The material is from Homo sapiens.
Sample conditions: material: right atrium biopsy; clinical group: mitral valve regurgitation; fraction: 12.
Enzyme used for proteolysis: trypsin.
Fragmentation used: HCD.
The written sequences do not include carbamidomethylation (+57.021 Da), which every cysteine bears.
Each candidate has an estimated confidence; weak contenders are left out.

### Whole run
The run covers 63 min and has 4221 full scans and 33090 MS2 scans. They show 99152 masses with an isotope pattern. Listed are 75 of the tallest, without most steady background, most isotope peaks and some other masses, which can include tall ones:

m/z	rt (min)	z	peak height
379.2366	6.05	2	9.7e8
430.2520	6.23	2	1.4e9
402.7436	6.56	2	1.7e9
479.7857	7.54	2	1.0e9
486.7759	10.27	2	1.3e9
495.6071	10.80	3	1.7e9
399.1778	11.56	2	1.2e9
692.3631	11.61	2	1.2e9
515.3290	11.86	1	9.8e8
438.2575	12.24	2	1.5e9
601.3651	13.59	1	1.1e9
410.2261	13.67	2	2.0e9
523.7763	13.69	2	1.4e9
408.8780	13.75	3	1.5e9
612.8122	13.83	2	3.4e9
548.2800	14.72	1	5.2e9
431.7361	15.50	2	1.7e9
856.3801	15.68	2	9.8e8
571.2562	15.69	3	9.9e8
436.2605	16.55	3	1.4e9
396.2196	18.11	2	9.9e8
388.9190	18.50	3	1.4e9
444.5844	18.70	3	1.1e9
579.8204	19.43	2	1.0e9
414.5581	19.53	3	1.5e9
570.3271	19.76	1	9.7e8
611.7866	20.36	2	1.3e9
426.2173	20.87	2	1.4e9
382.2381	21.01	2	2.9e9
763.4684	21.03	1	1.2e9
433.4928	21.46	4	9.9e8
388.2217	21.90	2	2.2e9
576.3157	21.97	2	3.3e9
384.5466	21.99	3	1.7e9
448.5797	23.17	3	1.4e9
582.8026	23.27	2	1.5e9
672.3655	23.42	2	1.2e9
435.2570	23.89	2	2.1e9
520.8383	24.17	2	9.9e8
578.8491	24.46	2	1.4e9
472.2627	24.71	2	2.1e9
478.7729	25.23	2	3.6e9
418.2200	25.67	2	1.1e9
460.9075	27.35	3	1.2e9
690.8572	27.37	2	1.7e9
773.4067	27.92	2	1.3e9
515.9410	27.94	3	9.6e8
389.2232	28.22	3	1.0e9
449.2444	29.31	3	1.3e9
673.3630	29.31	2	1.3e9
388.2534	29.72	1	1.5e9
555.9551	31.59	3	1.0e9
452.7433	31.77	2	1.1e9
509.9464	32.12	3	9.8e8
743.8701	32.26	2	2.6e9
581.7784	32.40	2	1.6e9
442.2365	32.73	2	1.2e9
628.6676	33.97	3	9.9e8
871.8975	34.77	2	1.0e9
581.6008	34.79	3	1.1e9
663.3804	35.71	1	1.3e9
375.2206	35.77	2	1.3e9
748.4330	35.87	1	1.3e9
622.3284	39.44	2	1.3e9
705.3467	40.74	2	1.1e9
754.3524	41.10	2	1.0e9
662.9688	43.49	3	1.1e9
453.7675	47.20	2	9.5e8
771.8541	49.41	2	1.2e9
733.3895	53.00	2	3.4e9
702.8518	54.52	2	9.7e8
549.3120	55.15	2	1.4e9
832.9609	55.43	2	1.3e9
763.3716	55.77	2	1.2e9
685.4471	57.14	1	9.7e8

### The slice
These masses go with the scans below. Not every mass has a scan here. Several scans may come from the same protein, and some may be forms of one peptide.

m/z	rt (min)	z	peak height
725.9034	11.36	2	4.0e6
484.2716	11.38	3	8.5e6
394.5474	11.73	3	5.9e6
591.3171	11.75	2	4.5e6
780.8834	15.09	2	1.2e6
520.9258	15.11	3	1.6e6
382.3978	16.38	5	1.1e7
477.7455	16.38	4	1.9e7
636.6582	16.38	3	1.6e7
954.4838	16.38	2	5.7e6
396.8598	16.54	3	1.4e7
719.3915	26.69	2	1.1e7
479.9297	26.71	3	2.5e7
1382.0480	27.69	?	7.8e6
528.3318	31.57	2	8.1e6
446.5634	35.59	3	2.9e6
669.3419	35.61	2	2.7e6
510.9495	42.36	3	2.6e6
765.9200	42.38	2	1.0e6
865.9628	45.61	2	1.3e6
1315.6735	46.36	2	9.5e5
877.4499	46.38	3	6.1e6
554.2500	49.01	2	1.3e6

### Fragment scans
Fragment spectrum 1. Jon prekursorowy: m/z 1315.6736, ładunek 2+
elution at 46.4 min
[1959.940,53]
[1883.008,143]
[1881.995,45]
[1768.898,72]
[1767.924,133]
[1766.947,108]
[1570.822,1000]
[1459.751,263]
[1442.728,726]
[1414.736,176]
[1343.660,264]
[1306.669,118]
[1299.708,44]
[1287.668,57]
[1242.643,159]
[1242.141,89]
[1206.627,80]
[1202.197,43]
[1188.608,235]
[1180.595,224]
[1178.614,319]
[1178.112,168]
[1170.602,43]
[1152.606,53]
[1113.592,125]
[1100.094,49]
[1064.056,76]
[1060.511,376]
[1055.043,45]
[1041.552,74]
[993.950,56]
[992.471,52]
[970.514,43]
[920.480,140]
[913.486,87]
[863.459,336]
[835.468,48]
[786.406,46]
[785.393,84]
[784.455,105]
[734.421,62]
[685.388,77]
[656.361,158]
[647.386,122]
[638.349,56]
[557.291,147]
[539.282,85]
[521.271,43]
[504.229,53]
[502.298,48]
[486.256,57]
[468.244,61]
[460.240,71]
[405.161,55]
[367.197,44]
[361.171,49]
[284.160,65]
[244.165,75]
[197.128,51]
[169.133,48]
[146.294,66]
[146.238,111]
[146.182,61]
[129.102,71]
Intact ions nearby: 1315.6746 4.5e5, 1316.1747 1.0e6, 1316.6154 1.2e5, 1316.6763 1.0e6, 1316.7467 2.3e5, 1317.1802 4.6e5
Best candidate: LRTYLSEGPYYVKPVSTTAVEGAE (confident, 99%)
Source protein: 26S proteasome non-ATPase regulatory subunit 5 (PSMD5, Q16401)
Annotation: y4+ 405.16; y5+ 504.23; y11+ 1060.51; y12+ 1188.61; y13+ 1287.67; y19++ 992.47; b5+ 647.39; b6+ 734.42; b7+ 863.46; b8+ 920.48; b10+ 1180.60; b11+ 1343.66; b12+ 1442.73; b13+ 1570.82; b15+ 1766.95; b19++ 1064.06; b20++ 1113.59; b21++ 1178.11; b22++ 1206.63; b23++ 1242.14; y12-H2O+ 1170.60; b19-H2O++ 1055.04; a7+ 835.47; a10+ 1152.61; a12+ 1414.74; precursor-H2O++ 1306.67; internal PV-CO 169.13; internal PV 197.13; internal PVS 284.16; internal STTA 361.17; internal PVSTT 486.26; internal PVSTTA 557.29; b21++ iso1 1178.61; b23++ iso1 1242.64

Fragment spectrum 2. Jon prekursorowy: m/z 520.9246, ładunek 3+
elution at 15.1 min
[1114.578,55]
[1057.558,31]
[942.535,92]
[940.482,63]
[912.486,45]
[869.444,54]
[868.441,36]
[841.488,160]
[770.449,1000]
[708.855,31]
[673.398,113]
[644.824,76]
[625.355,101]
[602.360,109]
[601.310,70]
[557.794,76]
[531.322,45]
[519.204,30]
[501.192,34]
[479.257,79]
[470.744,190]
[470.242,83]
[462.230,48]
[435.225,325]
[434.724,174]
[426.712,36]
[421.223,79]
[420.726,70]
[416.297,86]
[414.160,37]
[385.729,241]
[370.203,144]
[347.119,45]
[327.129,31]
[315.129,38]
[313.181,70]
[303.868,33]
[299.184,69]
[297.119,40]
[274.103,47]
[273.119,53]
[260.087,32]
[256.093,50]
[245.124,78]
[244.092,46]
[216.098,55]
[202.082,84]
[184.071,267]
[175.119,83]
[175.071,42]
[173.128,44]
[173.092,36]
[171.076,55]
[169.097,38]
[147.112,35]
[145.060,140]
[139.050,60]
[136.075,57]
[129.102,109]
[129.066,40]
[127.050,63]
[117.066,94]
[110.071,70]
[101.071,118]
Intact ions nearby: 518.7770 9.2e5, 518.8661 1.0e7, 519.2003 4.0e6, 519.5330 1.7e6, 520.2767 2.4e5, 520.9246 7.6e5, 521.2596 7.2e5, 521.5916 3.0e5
Best candidate: GSGASSGDTAPAADKLR (confident, 99%)
Source protein: Alpha-1,2-mannosyltransferase ALG9 (ALG9, Q9H6U8)
Annotation: y1+ 175.12; y3+ 416.30; y4+ 531.32; y5+ 602.36; y6+ 673.40; y7+ 770.45; y7++ 385.73; y8+ 841.49; y9+ 942.54; y10+ 1057.56; y11+ 1114.58; y11++ 557.79; y12++ 601.31; y13++ 644.82; y15++ 708.86; b2+ 145.06; b3+ 202.08; b4+ 273.12; b2-H2O+ 127.05; b3-H2O+ 184.07; a2+ 117.07; a4+ 245.12; internal GA-CO 101.07; internal GA 129.07; internal AP 169.10; internal TA 173.09; internal SS 175.07; internal SGA 216.10; internal GDT-H2O 256.09; internal SGD 260.09; internal GDT 274.10; internal SSGD 347.12

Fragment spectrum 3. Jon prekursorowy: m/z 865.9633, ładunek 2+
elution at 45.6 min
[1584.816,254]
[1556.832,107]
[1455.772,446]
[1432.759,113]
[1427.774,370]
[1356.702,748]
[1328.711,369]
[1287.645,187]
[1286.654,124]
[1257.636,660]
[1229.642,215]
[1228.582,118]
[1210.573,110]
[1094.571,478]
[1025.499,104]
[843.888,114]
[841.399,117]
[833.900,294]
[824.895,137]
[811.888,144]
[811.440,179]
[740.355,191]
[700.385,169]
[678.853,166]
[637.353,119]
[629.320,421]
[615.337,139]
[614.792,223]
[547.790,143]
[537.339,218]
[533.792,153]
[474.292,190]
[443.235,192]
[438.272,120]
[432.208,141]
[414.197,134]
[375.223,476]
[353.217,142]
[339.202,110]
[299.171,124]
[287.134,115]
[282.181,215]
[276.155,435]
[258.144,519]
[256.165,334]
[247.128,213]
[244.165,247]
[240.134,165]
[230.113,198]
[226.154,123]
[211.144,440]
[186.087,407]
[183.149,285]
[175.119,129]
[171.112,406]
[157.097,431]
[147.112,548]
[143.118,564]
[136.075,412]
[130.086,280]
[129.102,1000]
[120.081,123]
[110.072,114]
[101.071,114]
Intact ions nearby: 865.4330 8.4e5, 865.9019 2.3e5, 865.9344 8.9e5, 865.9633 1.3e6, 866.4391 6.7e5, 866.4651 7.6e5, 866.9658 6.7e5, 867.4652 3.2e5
Best candidate: ANIGGLREPWYVVEK (confident, 99%)
Source protein: Mitochondrial tRNA-specific 2-thiouridylase 1 (TRMU, O75648)
Annotation: y1+ 147.11; y2+ 276.16; y3+ 375.22; y4+ 474.29; y5+ 637.35; y12+ 1432.76; b2+ 186.09; b3+ 299.17; b8+ 811.44; b10+ 1094.57; b10++ 547.79; b11+ 1257.64; b11++ 629.32; b12+ 1356.70; b12++ 678.85; b13+ 1455.77; b14+ 1584.82; y1-H2O+ 129.10; y1-NH3+ 130.09; y2-H2O+ 258.14; a11+ 1229.64; a12+ 1328.71; a13+ 1427.77; internal IG-CO 143.12; internal IG 171.11; immonium Y 136.08

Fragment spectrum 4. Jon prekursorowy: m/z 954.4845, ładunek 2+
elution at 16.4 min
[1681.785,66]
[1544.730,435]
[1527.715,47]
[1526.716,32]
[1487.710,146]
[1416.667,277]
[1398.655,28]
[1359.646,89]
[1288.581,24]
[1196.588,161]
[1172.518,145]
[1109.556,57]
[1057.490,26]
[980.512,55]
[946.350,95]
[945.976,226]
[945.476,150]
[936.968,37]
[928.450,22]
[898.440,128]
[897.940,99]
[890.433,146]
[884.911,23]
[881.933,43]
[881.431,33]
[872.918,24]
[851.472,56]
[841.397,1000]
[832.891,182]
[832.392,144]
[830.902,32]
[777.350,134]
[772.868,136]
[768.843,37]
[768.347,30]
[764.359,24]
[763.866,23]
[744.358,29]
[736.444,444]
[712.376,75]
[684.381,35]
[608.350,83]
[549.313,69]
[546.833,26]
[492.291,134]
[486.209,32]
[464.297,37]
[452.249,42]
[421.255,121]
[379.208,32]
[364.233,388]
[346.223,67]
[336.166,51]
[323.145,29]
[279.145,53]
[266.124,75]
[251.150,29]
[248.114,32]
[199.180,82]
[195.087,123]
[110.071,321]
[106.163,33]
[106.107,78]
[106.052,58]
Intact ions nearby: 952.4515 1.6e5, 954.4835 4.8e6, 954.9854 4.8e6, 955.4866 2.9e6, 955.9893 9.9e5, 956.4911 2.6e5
Best candidate: IIHGAGYSEEDKRGFTK (confident, 99%)
Source protein: Guanine nucleotide-binding protein subunit alpha-11 (GNA11, P29992)
Annotation: y4+ 452.25; y5+ 608.35; y6+ 736.44; y7+ 851.47; y8+ 980.51; y9+ 1109.56; y10+ 1196.59; y11+ 1359.65; y12+ 1416.67; y13+ 1487.71; y13++ 744.36; y14+ 1544.73; y14++ 772.87; y15+ 1681.79; y15++ 841.40; y16++ 897.94; b3+ 364.23; b4+ 421.26; b5+ 492.29; b6+ 549.31; b7+ 712.38; b9+ 928.45; b10+ 1057.49; b11+ 1172.52; b15++ 830.90; b16++ 881.43; y12-H2O+ 1398.66; y14-H2O+ 1526.72; y14-NH3+ 1527.72; y14-H2O++ 763.87; y14-NH3++ 764.36; y15-H2O++ 832.39; y15-NH3++ 832.89; b3-H2O+ 346.22; b16-NH3++ 872.92; a2+ 199.18; a5+ 464.30; a7+ 684.38; precursor-H2O++ 945.48; precursor-NH3++ 945.98; internal HG 195.09; internal IH 251.15; internal HGA 266.12; internal HGAG 323.15; internal IHGA 379.21; immonium H 110.07; b16++ iso1 881.93; y16++ iso1 898.44

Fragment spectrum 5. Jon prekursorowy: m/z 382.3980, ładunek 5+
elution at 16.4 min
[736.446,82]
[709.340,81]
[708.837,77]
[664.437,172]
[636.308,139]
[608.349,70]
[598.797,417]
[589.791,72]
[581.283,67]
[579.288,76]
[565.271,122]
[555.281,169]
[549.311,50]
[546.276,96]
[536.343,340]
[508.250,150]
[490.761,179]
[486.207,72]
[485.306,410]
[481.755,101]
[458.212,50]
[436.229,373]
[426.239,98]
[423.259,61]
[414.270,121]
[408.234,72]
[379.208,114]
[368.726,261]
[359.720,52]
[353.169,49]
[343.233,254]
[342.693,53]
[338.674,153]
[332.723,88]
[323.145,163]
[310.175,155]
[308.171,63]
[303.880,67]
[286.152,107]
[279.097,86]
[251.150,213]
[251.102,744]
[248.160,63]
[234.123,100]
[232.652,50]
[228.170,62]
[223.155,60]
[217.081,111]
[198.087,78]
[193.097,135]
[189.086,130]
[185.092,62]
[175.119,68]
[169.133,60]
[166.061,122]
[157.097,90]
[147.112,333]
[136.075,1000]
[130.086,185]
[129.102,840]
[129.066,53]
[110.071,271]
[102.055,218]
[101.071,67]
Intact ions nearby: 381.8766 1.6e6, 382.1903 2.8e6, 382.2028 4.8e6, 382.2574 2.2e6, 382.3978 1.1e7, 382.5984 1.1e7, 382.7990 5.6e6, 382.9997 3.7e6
The same neutral mass as scan 4, in a different charge state and at about the same time. The peaks in common include that scan's b6+, y5+ and y6+.
Best candidate: IIHGAGYSEEDKRGFTK (confident, 98%)
Source protein: Guanine nucleotide-binding protein subunit alpha-11 (GNA11, P29992)
Annotation: y1+ 147.11; y2+ 248.16; y5+ 608.35; y6+ 736.45; y6++ 368.73; y7++ 426.24; y8++ 490.76; y9++ 555.28; y10++ 598.80; y12++ 708.84; b6+ 549.31; y1-H2O+ 129.10; y1-NH3+ 130.09; y6-H2O++ 359.72; y8-H2O++ 481.76; y9-H2O++ 546.28; y10-H2O++ 589.79; internal IHG 308.17; internal HGAG 323.15; internal IHGA 379.21; immonium E 102.06; immonium H 110.07; immonium Y 136.08; y12++ iso1 709.34

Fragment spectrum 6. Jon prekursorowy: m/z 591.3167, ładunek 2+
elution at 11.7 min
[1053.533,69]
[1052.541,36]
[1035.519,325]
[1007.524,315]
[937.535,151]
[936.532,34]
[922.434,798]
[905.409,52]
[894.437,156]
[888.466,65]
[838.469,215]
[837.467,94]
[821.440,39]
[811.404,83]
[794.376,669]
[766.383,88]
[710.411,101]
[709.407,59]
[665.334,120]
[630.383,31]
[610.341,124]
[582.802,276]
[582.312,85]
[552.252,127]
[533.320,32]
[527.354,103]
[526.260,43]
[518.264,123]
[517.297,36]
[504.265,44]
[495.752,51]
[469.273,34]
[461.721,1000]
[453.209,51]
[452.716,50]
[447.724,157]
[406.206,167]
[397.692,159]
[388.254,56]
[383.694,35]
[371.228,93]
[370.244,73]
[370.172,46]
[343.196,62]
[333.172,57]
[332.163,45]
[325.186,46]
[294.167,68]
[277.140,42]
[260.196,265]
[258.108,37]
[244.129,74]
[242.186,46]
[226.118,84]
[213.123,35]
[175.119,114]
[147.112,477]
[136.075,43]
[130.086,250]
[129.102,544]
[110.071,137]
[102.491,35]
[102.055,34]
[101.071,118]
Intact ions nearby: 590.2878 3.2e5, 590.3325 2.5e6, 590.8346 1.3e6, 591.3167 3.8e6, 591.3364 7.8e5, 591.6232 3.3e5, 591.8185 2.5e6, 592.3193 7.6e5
Best candidate: HREELEQLK (confident, 99%)
Source protein: Deubiquitinase OTUD6B (OTUD6B, Q8N6M0)
Annotation: y1+ 147.11; y2+ 260.20; y3+ 388.25; y4+ 517.30; y5+ 630.38; y7+ 888.47; b2+ 294.17; b4+ 552.25; b5+ 665.33; b5++ 333.17; b6+ 794.38; b6++ 397.69; b7+ 922.43; b7++ 461.72; b8+ 1035.52; b8++ 518.26; y1-H2O+ 129.10; y1-NH3+ 130.09; y2-H2O+ 242.19; y3-H2O+ 370.24; y3-NH3+ 371.23; b2-NH3+ 277.14; b7-NH3+ 905.41; b7-H2O++ 452.72; b7-NH3++ 453.21; a6+ 766.38; a7+ 894.44; a8+ 1007.52; precursor-H2O++ 582.31; precursor-NH3++ 582.80; internal EQ 258.11; immonium Q 101.07; immonium E 102.06; immonium H 110.07
Probably co-isolated: DKVQVGHLQR [z=2] - y1+ 175.12; b2+ 244.13; b3+ 343.20; y5+ 610.34; y6+ 709.41; y7+ 837.47; y8+ 936.53

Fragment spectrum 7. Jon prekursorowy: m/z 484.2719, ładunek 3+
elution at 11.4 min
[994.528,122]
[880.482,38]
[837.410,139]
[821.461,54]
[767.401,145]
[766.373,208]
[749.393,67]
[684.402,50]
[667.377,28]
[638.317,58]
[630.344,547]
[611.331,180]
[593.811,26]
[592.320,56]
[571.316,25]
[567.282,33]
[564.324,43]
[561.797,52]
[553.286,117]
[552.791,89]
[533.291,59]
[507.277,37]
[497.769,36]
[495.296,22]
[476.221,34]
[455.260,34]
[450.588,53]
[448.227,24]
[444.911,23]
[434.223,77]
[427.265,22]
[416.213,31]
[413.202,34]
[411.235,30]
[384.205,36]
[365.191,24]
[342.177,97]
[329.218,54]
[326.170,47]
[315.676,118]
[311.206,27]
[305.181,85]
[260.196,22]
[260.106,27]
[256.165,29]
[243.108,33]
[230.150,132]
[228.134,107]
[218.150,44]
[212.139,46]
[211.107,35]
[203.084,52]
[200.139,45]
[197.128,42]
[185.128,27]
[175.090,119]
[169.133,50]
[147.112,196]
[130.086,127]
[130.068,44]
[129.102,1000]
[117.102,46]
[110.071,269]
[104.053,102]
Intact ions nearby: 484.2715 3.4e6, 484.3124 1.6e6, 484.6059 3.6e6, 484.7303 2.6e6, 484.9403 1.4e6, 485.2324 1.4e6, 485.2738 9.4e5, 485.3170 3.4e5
Best candidate: TKVQNIHPVESAK (confident, 99%)
Source protein: Nucleobindin-2 (NUCB2, P80303)
Annotation: y1+ 147.11; y2+ 218.15; y3+ 305.18; y4+ 434.22; y5+ 533.29; y6+ 630.34; y6++ 315.68; y7+ 767.40; y7++ 384.21; y8+ 880.48; y9+ 994.53; y9++ 497.77; y10++ 561.80; y11++ 611.33; y12+++ 450.59; b2+ 230.15; b3+ 329.22; b5+ 571.32; b6+ 684.40; b7+ 821.46; b7++ 411.24; y1-H2O+ 129.10; y1-NH3+ 130.09; y2-H2O+ 200.14; y4-H2O+ 416.21; y7-H2O+ 749.39; y10-H2O++ 552.79; y10-NH3++ 553.29; b2-H2O+ 212.14; b3-H2O+ 311.21; b6-NH3+ 667.38; internal PV-CO 169.13; internal PV 197.13; internal VQ 228.13; internal QN 243.11; internal PVE 326.17; internal VQN 342.18; internal NIH 365.19; internal PVES 413.20; internal VQNI 455.26; immonium H 110.07

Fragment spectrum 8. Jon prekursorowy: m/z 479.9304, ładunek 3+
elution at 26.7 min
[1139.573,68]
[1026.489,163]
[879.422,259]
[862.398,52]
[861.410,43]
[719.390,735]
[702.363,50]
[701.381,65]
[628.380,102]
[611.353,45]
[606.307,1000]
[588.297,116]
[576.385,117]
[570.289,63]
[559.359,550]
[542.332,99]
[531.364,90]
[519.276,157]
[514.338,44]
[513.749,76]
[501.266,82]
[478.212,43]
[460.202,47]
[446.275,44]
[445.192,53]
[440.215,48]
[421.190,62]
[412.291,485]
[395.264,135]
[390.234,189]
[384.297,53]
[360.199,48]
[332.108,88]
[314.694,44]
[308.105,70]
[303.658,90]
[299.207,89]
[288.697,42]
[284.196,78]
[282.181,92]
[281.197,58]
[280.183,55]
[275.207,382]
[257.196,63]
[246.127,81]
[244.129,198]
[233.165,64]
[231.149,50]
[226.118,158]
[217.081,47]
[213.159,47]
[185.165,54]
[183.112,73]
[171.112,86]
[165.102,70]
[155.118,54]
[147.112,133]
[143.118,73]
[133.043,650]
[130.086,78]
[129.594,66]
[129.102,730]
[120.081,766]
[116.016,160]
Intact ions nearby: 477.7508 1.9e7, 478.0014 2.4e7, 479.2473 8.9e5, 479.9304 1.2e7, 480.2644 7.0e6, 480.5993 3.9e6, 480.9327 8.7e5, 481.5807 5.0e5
Best candidate: KAVLFCLSEDKK (confident, 99%)
Source protein: Cofilin-1 (CFL1, P23528)
Annotation: y1+ 147.11; y2+ 275.21; y3+ 390.23; y4+ 519.28; y5+ 606.31; y5++ 303.66; y7+ 879.42; y7++ 440.22; y8+ 1026.49; y8++ 513.75; y9+ 1139.57; y9++ 570.29; b3+ 299.21; b4+ 412.29; b5+ 559.36; b5++ 280.18; b6+ 719.39; b6++ 360.20; y1-H2O+ 129.10; y1-NH3+ 130.09; y2-H2O+ 257.20; y2-NH3++ 129.59; y4-H2O+ 501.27; y5-H2O+ 588.30; y7-H2O+ 861.41; y7-NH3+ 862.40; b2-NH3+ 183.11; b3-H2O+ 281.20; b3-NH3+ 282.18; b4-NH3+ 395.26; b5-NH3+ 542.33; b6-H2O+ 701.38; b6-NH3+ 702.36; a4+ 384.30; a5+ 531.36; internal AV-CO 143.12; internal AV 171.11; internal VL-CO 185.17; internal VL 213.16; internal SE 217.08; internal DK 244.13; internal AVL 284.20; internal FC 308.11; internal SED 332.11; internal LFC 421.19; internal LSED 445.19; internal SEDK 460.20; immonium F 120.08; immonium C(cam) 133.04

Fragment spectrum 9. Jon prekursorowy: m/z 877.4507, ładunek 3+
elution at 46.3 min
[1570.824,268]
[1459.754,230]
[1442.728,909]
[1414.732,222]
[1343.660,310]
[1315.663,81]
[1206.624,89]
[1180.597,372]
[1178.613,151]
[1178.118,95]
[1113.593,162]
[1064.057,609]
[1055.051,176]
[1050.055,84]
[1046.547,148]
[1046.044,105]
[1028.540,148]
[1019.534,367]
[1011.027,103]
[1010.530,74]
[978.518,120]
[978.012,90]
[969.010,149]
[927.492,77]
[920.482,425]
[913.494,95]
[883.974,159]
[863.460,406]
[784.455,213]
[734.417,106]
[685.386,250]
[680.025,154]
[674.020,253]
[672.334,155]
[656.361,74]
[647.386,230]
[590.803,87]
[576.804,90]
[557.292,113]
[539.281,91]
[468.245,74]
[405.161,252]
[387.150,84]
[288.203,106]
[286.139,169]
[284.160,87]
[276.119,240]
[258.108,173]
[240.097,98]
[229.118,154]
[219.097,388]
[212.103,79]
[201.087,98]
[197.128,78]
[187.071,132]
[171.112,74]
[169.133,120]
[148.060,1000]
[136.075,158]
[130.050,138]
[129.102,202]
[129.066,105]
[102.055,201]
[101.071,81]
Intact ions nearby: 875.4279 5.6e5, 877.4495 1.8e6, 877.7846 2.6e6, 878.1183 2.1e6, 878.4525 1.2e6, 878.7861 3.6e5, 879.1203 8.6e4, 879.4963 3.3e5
Same neutral mass as scan 1, in a different charge state and at about the same time. Shared peaks include scan 1's b11+, b12+, b13+, b19++, b20++, b21++, b22++ and y4+.
Best candidate: LRTYLSEGPYYVKPVSTTAVEGAE (confident, 99%)
Source protein: 26S proteasome non-ATPase regulatory subunit 5 (PSMD5, Q16401)
Annotation: y1+ 148.06; y2+ 219.10; y3+ 276.12; y4+ 405.16; b5+ 647.39; b6+ 734.42; b7+ 863.46; b8+ 920.48; b10+ 1180.60; b10++ 590.80; b11+ 1343.66; b11++ 672.33; b12+ 1442.73; b13+ 1570.82; b15++ 883.97; b16++ 927.49; b17++ 978.01; b18++ 1028.54; b19++ 1064.06; b20++ 1113.59; b21++ 1178.12; b22++ 1206.62; y1-H2O+ 130.05; y2-H2O+ 201.09; y3-H2O+ 258.11; y4-H2O+ 387.15; b17-H2O++ 969.01; b18-H2O++ 1019.53; b19-H2O++ 1055.05; a12+ 1414.73; precursor++ 1315.66; internal GA-CO 101.07; internal GA 129.07; internal PV-CO 169.13; internal AV 171.11; internal EG 187.07; internal PV 197.13; internal VE 229.12; internal PVS 284.16; internal VEG 286.14; internal PVSTTA 557.29; immonium E 102.06; immonium Y 136.08; b17++ iso1 978.52; b21++ iso1 1178.61

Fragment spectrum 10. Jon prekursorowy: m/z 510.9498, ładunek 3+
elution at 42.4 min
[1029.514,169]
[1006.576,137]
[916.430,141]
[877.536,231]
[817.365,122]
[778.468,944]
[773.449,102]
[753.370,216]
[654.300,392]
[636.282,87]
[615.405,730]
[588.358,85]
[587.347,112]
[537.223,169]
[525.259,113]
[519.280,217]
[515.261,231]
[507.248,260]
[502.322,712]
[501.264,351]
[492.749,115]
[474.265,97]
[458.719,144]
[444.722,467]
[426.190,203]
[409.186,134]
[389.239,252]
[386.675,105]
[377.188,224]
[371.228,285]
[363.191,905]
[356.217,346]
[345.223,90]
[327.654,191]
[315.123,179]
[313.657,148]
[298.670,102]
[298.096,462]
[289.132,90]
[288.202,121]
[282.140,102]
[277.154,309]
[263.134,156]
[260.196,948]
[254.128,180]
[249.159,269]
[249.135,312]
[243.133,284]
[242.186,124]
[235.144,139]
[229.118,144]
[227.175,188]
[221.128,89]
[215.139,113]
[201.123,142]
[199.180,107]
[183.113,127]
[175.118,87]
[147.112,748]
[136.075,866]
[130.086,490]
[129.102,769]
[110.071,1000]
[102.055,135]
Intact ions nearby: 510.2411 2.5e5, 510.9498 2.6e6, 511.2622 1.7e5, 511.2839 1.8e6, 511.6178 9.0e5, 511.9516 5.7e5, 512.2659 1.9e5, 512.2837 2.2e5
Best candidate: HCKVEVYLLELK (confident, 99%)
Source protein: Ubiquitin carboxyl-terminal hydrolase 4 (USP4, Q13107)
Annotation: y1+ 147.11; y2+ 260.20; y3+ 389.24; y4+ 502.32; y5+ 615.41; y6+ 778.47; y7+ 877.54; y8+ 1006.58; b2+ 298.10; b3+ 426.19; b4+ 525.26; b4++ 263.13; b5+ 654.30; b5++ 327.65; b6+ 753.37; b6++ 377.19; b7+ 916.43; b7++ 458.72; b8+ 1029.51; b8++ 515.26; y1-H2O+ 129.10; y1-NH3+ 130.09; y2-H2O+ 242.19; y3-H2O+ 371.23; b4-H2O+ 507.25; b4-H2O++ 254.13; internal LL-CO 199.18; internal VE-CO 201.12; internal LE-CO 215.14; internal LL 227.18; internal VE 229.12; internal LE 243.13; internal YL-CO 249.16; internal YL 277.15; internal CK 289.13; internal LLE 356.22; internal YLLE 519.28; immonium E 102.06; immonium H 110.07; immonium Y 136.08

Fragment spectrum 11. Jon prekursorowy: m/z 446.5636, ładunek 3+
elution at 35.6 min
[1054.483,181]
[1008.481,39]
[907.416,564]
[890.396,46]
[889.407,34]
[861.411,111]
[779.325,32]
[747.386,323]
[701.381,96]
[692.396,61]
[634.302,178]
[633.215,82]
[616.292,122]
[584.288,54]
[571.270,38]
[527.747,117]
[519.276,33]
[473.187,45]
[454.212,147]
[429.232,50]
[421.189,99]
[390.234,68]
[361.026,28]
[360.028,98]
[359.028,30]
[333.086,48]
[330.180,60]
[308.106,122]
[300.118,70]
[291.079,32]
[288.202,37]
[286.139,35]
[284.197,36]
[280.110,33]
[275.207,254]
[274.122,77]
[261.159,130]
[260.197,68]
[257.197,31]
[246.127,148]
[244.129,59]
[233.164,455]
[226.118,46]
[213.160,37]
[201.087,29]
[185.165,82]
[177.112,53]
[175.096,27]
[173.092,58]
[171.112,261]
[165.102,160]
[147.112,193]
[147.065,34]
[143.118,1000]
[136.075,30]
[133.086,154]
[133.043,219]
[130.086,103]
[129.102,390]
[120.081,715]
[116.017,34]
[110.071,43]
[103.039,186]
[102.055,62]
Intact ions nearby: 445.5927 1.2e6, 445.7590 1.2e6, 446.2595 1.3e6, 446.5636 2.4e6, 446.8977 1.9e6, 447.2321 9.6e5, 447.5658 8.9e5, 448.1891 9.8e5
Against scan 8, this peptide measures about 100.10 Da lighter. The peaks in common include that scan's y1+, y2+, y3+ and y4+.
Best candidate: AVLFCLS(+27.99)EDKK (fairly confident, 90%)
Source protein: Cofilin-1 (CFL1, P23528)
Annotation: y1+ 147.11; y2+ 275.21; y3+ 390.23; y4+ 519.28; y5+ 634.30; y6+ 747.39; y7+ 907.42; y7++ 454.21; y8+ 1054.48; y8++ 527.75; y9++ 584.29; b2+ 171.11; b3+ 284.20; y1-H2O+ 129.10; y1-NH3+ 130.09; y2-H2O+ 257.20; y5-H2O+ 616.29; y7-H2O+ 889.41; y7-NH3+ 890.40; a2+ 143.12; internal VL-CO 185.17; internal VL 213.16; internal LF-CO 233.16; internal DK 244.13; internal CL-CO 246.13; internal LF 261.16; internal CL 274.12; internal FC-CO 280.11; internal FC 308.11; internal LFC 421.19; internal LS(+27.99)ED 473.19; immonium E 102.06; immonium F 120.08; immonium C(cam) 133.04

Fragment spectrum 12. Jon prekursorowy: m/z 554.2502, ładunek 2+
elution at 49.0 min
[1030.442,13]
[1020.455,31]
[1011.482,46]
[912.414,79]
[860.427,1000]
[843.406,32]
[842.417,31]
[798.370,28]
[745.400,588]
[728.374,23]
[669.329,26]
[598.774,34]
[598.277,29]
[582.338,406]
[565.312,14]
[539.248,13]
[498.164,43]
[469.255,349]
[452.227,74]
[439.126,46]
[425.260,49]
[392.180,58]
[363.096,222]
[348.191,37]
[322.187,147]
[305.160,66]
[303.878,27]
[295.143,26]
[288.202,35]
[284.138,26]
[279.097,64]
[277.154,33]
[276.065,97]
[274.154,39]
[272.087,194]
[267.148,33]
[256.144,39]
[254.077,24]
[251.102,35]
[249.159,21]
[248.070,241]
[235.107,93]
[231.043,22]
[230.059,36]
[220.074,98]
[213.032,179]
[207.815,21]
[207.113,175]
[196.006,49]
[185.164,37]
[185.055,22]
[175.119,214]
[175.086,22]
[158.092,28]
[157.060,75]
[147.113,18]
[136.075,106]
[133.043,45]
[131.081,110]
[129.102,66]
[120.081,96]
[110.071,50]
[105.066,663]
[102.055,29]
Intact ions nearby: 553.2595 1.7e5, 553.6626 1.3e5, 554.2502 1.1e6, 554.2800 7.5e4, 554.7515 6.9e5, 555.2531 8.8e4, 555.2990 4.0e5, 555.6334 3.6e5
Best candidate: SCDYLFFR (confident, 99%)
Source protein: Cilia- and flagella-associated protein 418 (CFAP418, Q96NL8)
Annotation: y1+ 175.12; y2+ 322.19; y3+ 469.26; y4+ 582.34; y5+ 745.40; y6+ 860.43; y7+ 1020.46; b2+ 248.07; b3+ 363.10; y1-NH3+ 158.09; y2-NH3+ 305.16; y3-NH3+ 452.23; y4-NH3+ 565.31; y5-NH3+ 728.37; y6-H2O+ 842.42; y6-NH3+ 843.41; b2-H2O+ 230.06; a2+ 220.07; internal YL-CO 249.16; internal DY-CO 251.10; internal FF-CO 267.15; internal CD 276.07; internal YL 277.15; internal DY 279.10; internal FF 295.14; internal DYL 392.18; internal CDY 439.13; internal DYLF 539.25; immonium F 120.08; immonium C(cam) 133.04; immonium Y 136.08

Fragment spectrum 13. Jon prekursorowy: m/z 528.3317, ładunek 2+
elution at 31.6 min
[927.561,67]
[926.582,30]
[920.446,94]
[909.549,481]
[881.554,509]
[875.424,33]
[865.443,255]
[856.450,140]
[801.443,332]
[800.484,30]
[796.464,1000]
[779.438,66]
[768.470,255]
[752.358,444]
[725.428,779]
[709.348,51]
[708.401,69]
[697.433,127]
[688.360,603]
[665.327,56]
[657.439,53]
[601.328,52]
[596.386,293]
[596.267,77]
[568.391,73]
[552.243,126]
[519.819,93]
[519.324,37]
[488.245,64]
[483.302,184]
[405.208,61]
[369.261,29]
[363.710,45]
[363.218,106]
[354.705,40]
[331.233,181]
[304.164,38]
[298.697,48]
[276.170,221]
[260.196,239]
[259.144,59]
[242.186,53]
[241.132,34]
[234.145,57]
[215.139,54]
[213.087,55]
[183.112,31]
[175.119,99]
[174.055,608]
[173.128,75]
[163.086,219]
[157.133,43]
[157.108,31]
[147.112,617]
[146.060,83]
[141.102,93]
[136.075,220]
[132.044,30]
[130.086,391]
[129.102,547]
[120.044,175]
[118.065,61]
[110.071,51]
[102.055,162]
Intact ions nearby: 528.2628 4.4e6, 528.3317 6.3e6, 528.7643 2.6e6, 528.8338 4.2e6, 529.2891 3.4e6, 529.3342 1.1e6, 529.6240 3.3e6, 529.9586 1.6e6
Best candidate: RVLNLEALK (confident, 99%)
Source protein: DENN domain-containing protein 10 (DENND10, Q8TCE6) (or a close relative)
Annotation: y1+ 147.11; y2+ 260.20; y3+ 331.23; y7+ 800.48; b3+ 369.26; b4+ 483.30; b5+ 596.39; b5++ 298.70; b6+ 725.43; b6++ 363.22; b7+ 796.46; b8+ 909.55; y1-H2O+ 129.10; y1-NH3+ 130.09; y2-H2O+ 242.19; b6-NH3+ 708.40; b6-NH3++ 354.71; b7-NH3+ 779.44; a5+ 568.39; a6+ 697.43; a7+ 768.47; a8+ 881.55; precursor-H2O++ 519.32; precursor-NH3++ 519.82; immonium E 102.06

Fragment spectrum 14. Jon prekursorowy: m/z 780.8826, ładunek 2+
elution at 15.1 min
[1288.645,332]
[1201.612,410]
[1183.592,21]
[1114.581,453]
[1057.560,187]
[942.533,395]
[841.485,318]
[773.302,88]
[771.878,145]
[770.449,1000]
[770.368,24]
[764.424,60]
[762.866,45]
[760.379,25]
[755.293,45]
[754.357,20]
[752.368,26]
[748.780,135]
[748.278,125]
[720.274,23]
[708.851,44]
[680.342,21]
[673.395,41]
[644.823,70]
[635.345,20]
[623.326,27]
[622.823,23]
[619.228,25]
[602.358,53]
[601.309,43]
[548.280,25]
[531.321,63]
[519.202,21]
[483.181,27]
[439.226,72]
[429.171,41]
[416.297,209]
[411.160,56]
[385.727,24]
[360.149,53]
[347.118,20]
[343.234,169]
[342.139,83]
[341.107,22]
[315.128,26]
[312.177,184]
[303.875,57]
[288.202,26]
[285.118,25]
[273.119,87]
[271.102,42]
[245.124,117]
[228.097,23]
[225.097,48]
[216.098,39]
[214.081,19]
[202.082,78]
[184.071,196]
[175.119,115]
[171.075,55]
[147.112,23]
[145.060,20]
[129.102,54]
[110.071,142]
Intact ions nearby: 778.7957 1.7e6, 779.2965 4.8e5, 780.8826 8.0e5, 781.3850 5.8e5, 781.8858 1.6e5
Same neutral mass as scan 2, at another charge and at about the same time. Recurring here: scan 2's y7+, y8+, y9+, y10+, y11+, y12++, y13++ and y15++.
Best candidate: GSGASSGDTAPAADKLR (confident, 99%)
Source protein: Alpha-1,2-mannosyltransferase ALG9 (ALG9, Q9H6U8)
Annotation: y1+ 175.12; y2+ 288.20; y3+ 416.30; y4+ 531.32; y5+ 602.36; y6+ 673.40; y7+ 770.45; y8+ 841.49; y9+ 942.53; y10+ 1057.56; y11+ 1114.58; y12+ 1201.61; y12++ 601.31; y13+ 1288.65; y13++ 644.82; y14++ 680.34; y15++ 708.85; y16++ 752.37; b2+ 145.06; b3+ 202.08; b4+ 273.12; b5+ 360.15; b8+ 619.23; b9+ 720.27; y12-H2O+ 1183.59; b3-H2O+ 184.07; b5-H2O+ 342.14; b6-H2O+ 429.17; b10-H2O+ 773.30; a4+ 245.12; precursor-H2O++ 771.88; internal SGA 216.10; internal SSGD 347.12

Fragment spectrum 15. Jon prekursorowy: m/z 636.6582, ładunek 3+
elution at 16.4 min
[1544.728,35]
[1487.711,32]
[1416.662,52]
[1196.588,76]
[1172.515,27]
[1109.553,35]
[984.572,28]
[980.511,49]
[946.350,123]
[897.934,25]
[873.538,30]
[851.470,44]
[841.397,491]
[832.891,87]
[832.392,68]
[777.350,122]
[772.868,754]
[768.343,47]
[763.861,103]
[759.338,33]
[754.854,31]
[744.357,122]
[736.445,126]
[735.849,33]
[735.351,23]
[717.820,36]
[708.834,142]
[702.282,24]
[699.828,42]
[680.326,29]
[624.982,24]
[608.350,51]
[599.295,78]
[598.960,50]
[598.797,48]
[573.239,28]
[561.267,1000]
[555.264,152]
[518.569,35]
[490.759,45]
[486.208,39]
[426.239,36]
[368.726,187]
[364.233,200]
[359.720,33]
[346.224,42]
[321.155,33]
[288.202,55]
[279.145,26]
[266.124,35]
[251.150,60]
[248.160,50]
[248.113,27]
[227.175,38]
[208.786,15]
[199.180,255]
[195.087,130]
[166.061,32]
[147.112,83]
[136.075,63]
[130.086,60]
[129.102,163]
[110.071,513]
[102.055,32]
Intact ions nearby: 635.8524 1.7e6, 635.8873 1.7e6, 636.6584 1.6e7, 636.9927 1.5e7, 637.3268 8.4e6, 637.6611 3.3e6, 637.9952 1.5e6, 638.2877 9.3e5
The same neutral mass as scan 5, in a different charge state and at about the same time. Recurring here: scan 5's y2+, y5+, y6+, y6++, y7++, y8++, y10++ and y12++.
Best candidate: IIHGAGYSEEDKRGFTK (confident, 99%)
Source protein: Guanine nucleotide-binding protein subunit alpha-11 (GNA11, P29992)
Annotation: y1+ 147.11; y2+ 248.16; y5+ 608.35; y6+ 736.45; y6++ 368.73; y7+ 851.47; y7++ 426.24; y8+ 980.51; y8++ 490.76; y9+ 1109.55; y10+ 1196.59; y10++ 598.80; y11++ 680.33; y12+ 1416.66; y12++ 708.83; y13+ 1487.71; y13++ 744.36; y14+ 1544.73; y14++ 772.87; y15++ 841.40; y15+++ 561.27; y16++ 897.93; y16+++ 598.96; b2+ 227.18; b3+ 364.23; b11+ 1172.52; y1-H2O+ 129.10; y1-NH3+ 130.09; y6-H2O++ 359.72; y12-H2O++ 699.83; y13-H2O++ 735.35; y13-NH3++ 735.85; y14-H2O++ 763.86; y15-H2O++ 832.39; y15-NH3++ 832.89; b3-H2O+ 346.22; a2+ 199.18; internal HG 195.09; internal IH 251.15; internal HGA 266.12; immonium E 102.06; immonium H 110.07; immonium Y 136.08; y16+++ iso1 599.30

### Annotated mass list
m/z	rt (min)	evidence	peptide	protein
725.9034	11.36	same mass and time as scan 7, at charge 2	TKVQNIHPVESAK	NUCB2
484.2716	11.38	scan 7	TKVQNIHPVESAK	NUCB2
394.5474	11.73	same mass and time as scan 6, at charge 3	HREELEQLK	OTUD6B
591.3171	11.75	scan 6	HREELEQLK	OTUD6B
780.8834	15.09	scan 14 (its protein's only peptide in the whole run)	GSGASSGDTAPAADKLR	ALG9 (rests on one peptide)
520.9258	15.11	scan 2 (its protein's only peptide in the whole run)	GSGASSGDTAPAADKLR	ALG9 (rests on one peptide)
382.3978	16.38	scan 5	IIHGAGYSEEDKRGFTK	GNA11
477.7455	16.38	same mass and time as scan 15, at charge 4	IIHGAGYSEEDKRGFTK	GNA11
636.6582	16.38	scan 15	IIHGAGYSEEDKRGFTK	GNA11
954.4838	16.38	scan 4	IIHGAGYSEEDKRGFTK	GNA11
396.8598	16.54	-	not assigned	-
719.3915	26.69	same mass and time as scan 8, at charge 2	KAVLFCLSEDKK	CFL1
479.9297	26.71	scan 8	KAVLFCLSEDKK	CFL1
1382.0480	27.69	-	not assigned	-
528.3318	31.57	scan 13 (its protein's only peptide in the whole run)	RVLNLEALK	DENND10 (or a close relative) (rests on one peptide)
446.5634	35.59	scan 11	AVLFCLS(+27.99)EDKK	CFL1
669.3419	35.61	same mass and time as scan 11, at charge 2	AVLFCLS(+27.99)EDKK	CFL1
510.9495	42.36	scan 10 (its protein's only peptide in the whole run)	HCKVEVYLLELK	USP4 (rests on one peptide)
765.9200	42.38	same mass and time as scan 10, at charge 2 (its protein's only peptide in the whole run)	HCKVEVYLLELK	USP4 (rests on one peptide)
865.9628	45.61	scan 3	ANIGGLREPWYVVEK	TRMU
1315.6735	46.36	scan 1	LRTYLSEGPYYVKPVSTTAVEGAE	PSMD5
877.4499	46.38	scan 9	LRTYLSEGPYYVKPVSTTAVEGAE	PSMD5
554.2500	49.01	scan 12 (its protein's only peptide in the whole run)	SCDYLFFR	CFAP418 (rests on one peptide)

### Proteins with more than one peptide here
- Scans 8 and 11: 2 peptides of Cofilin-1 (CFL1, P23528). These scans cover residues 34-45 of its 166 residues.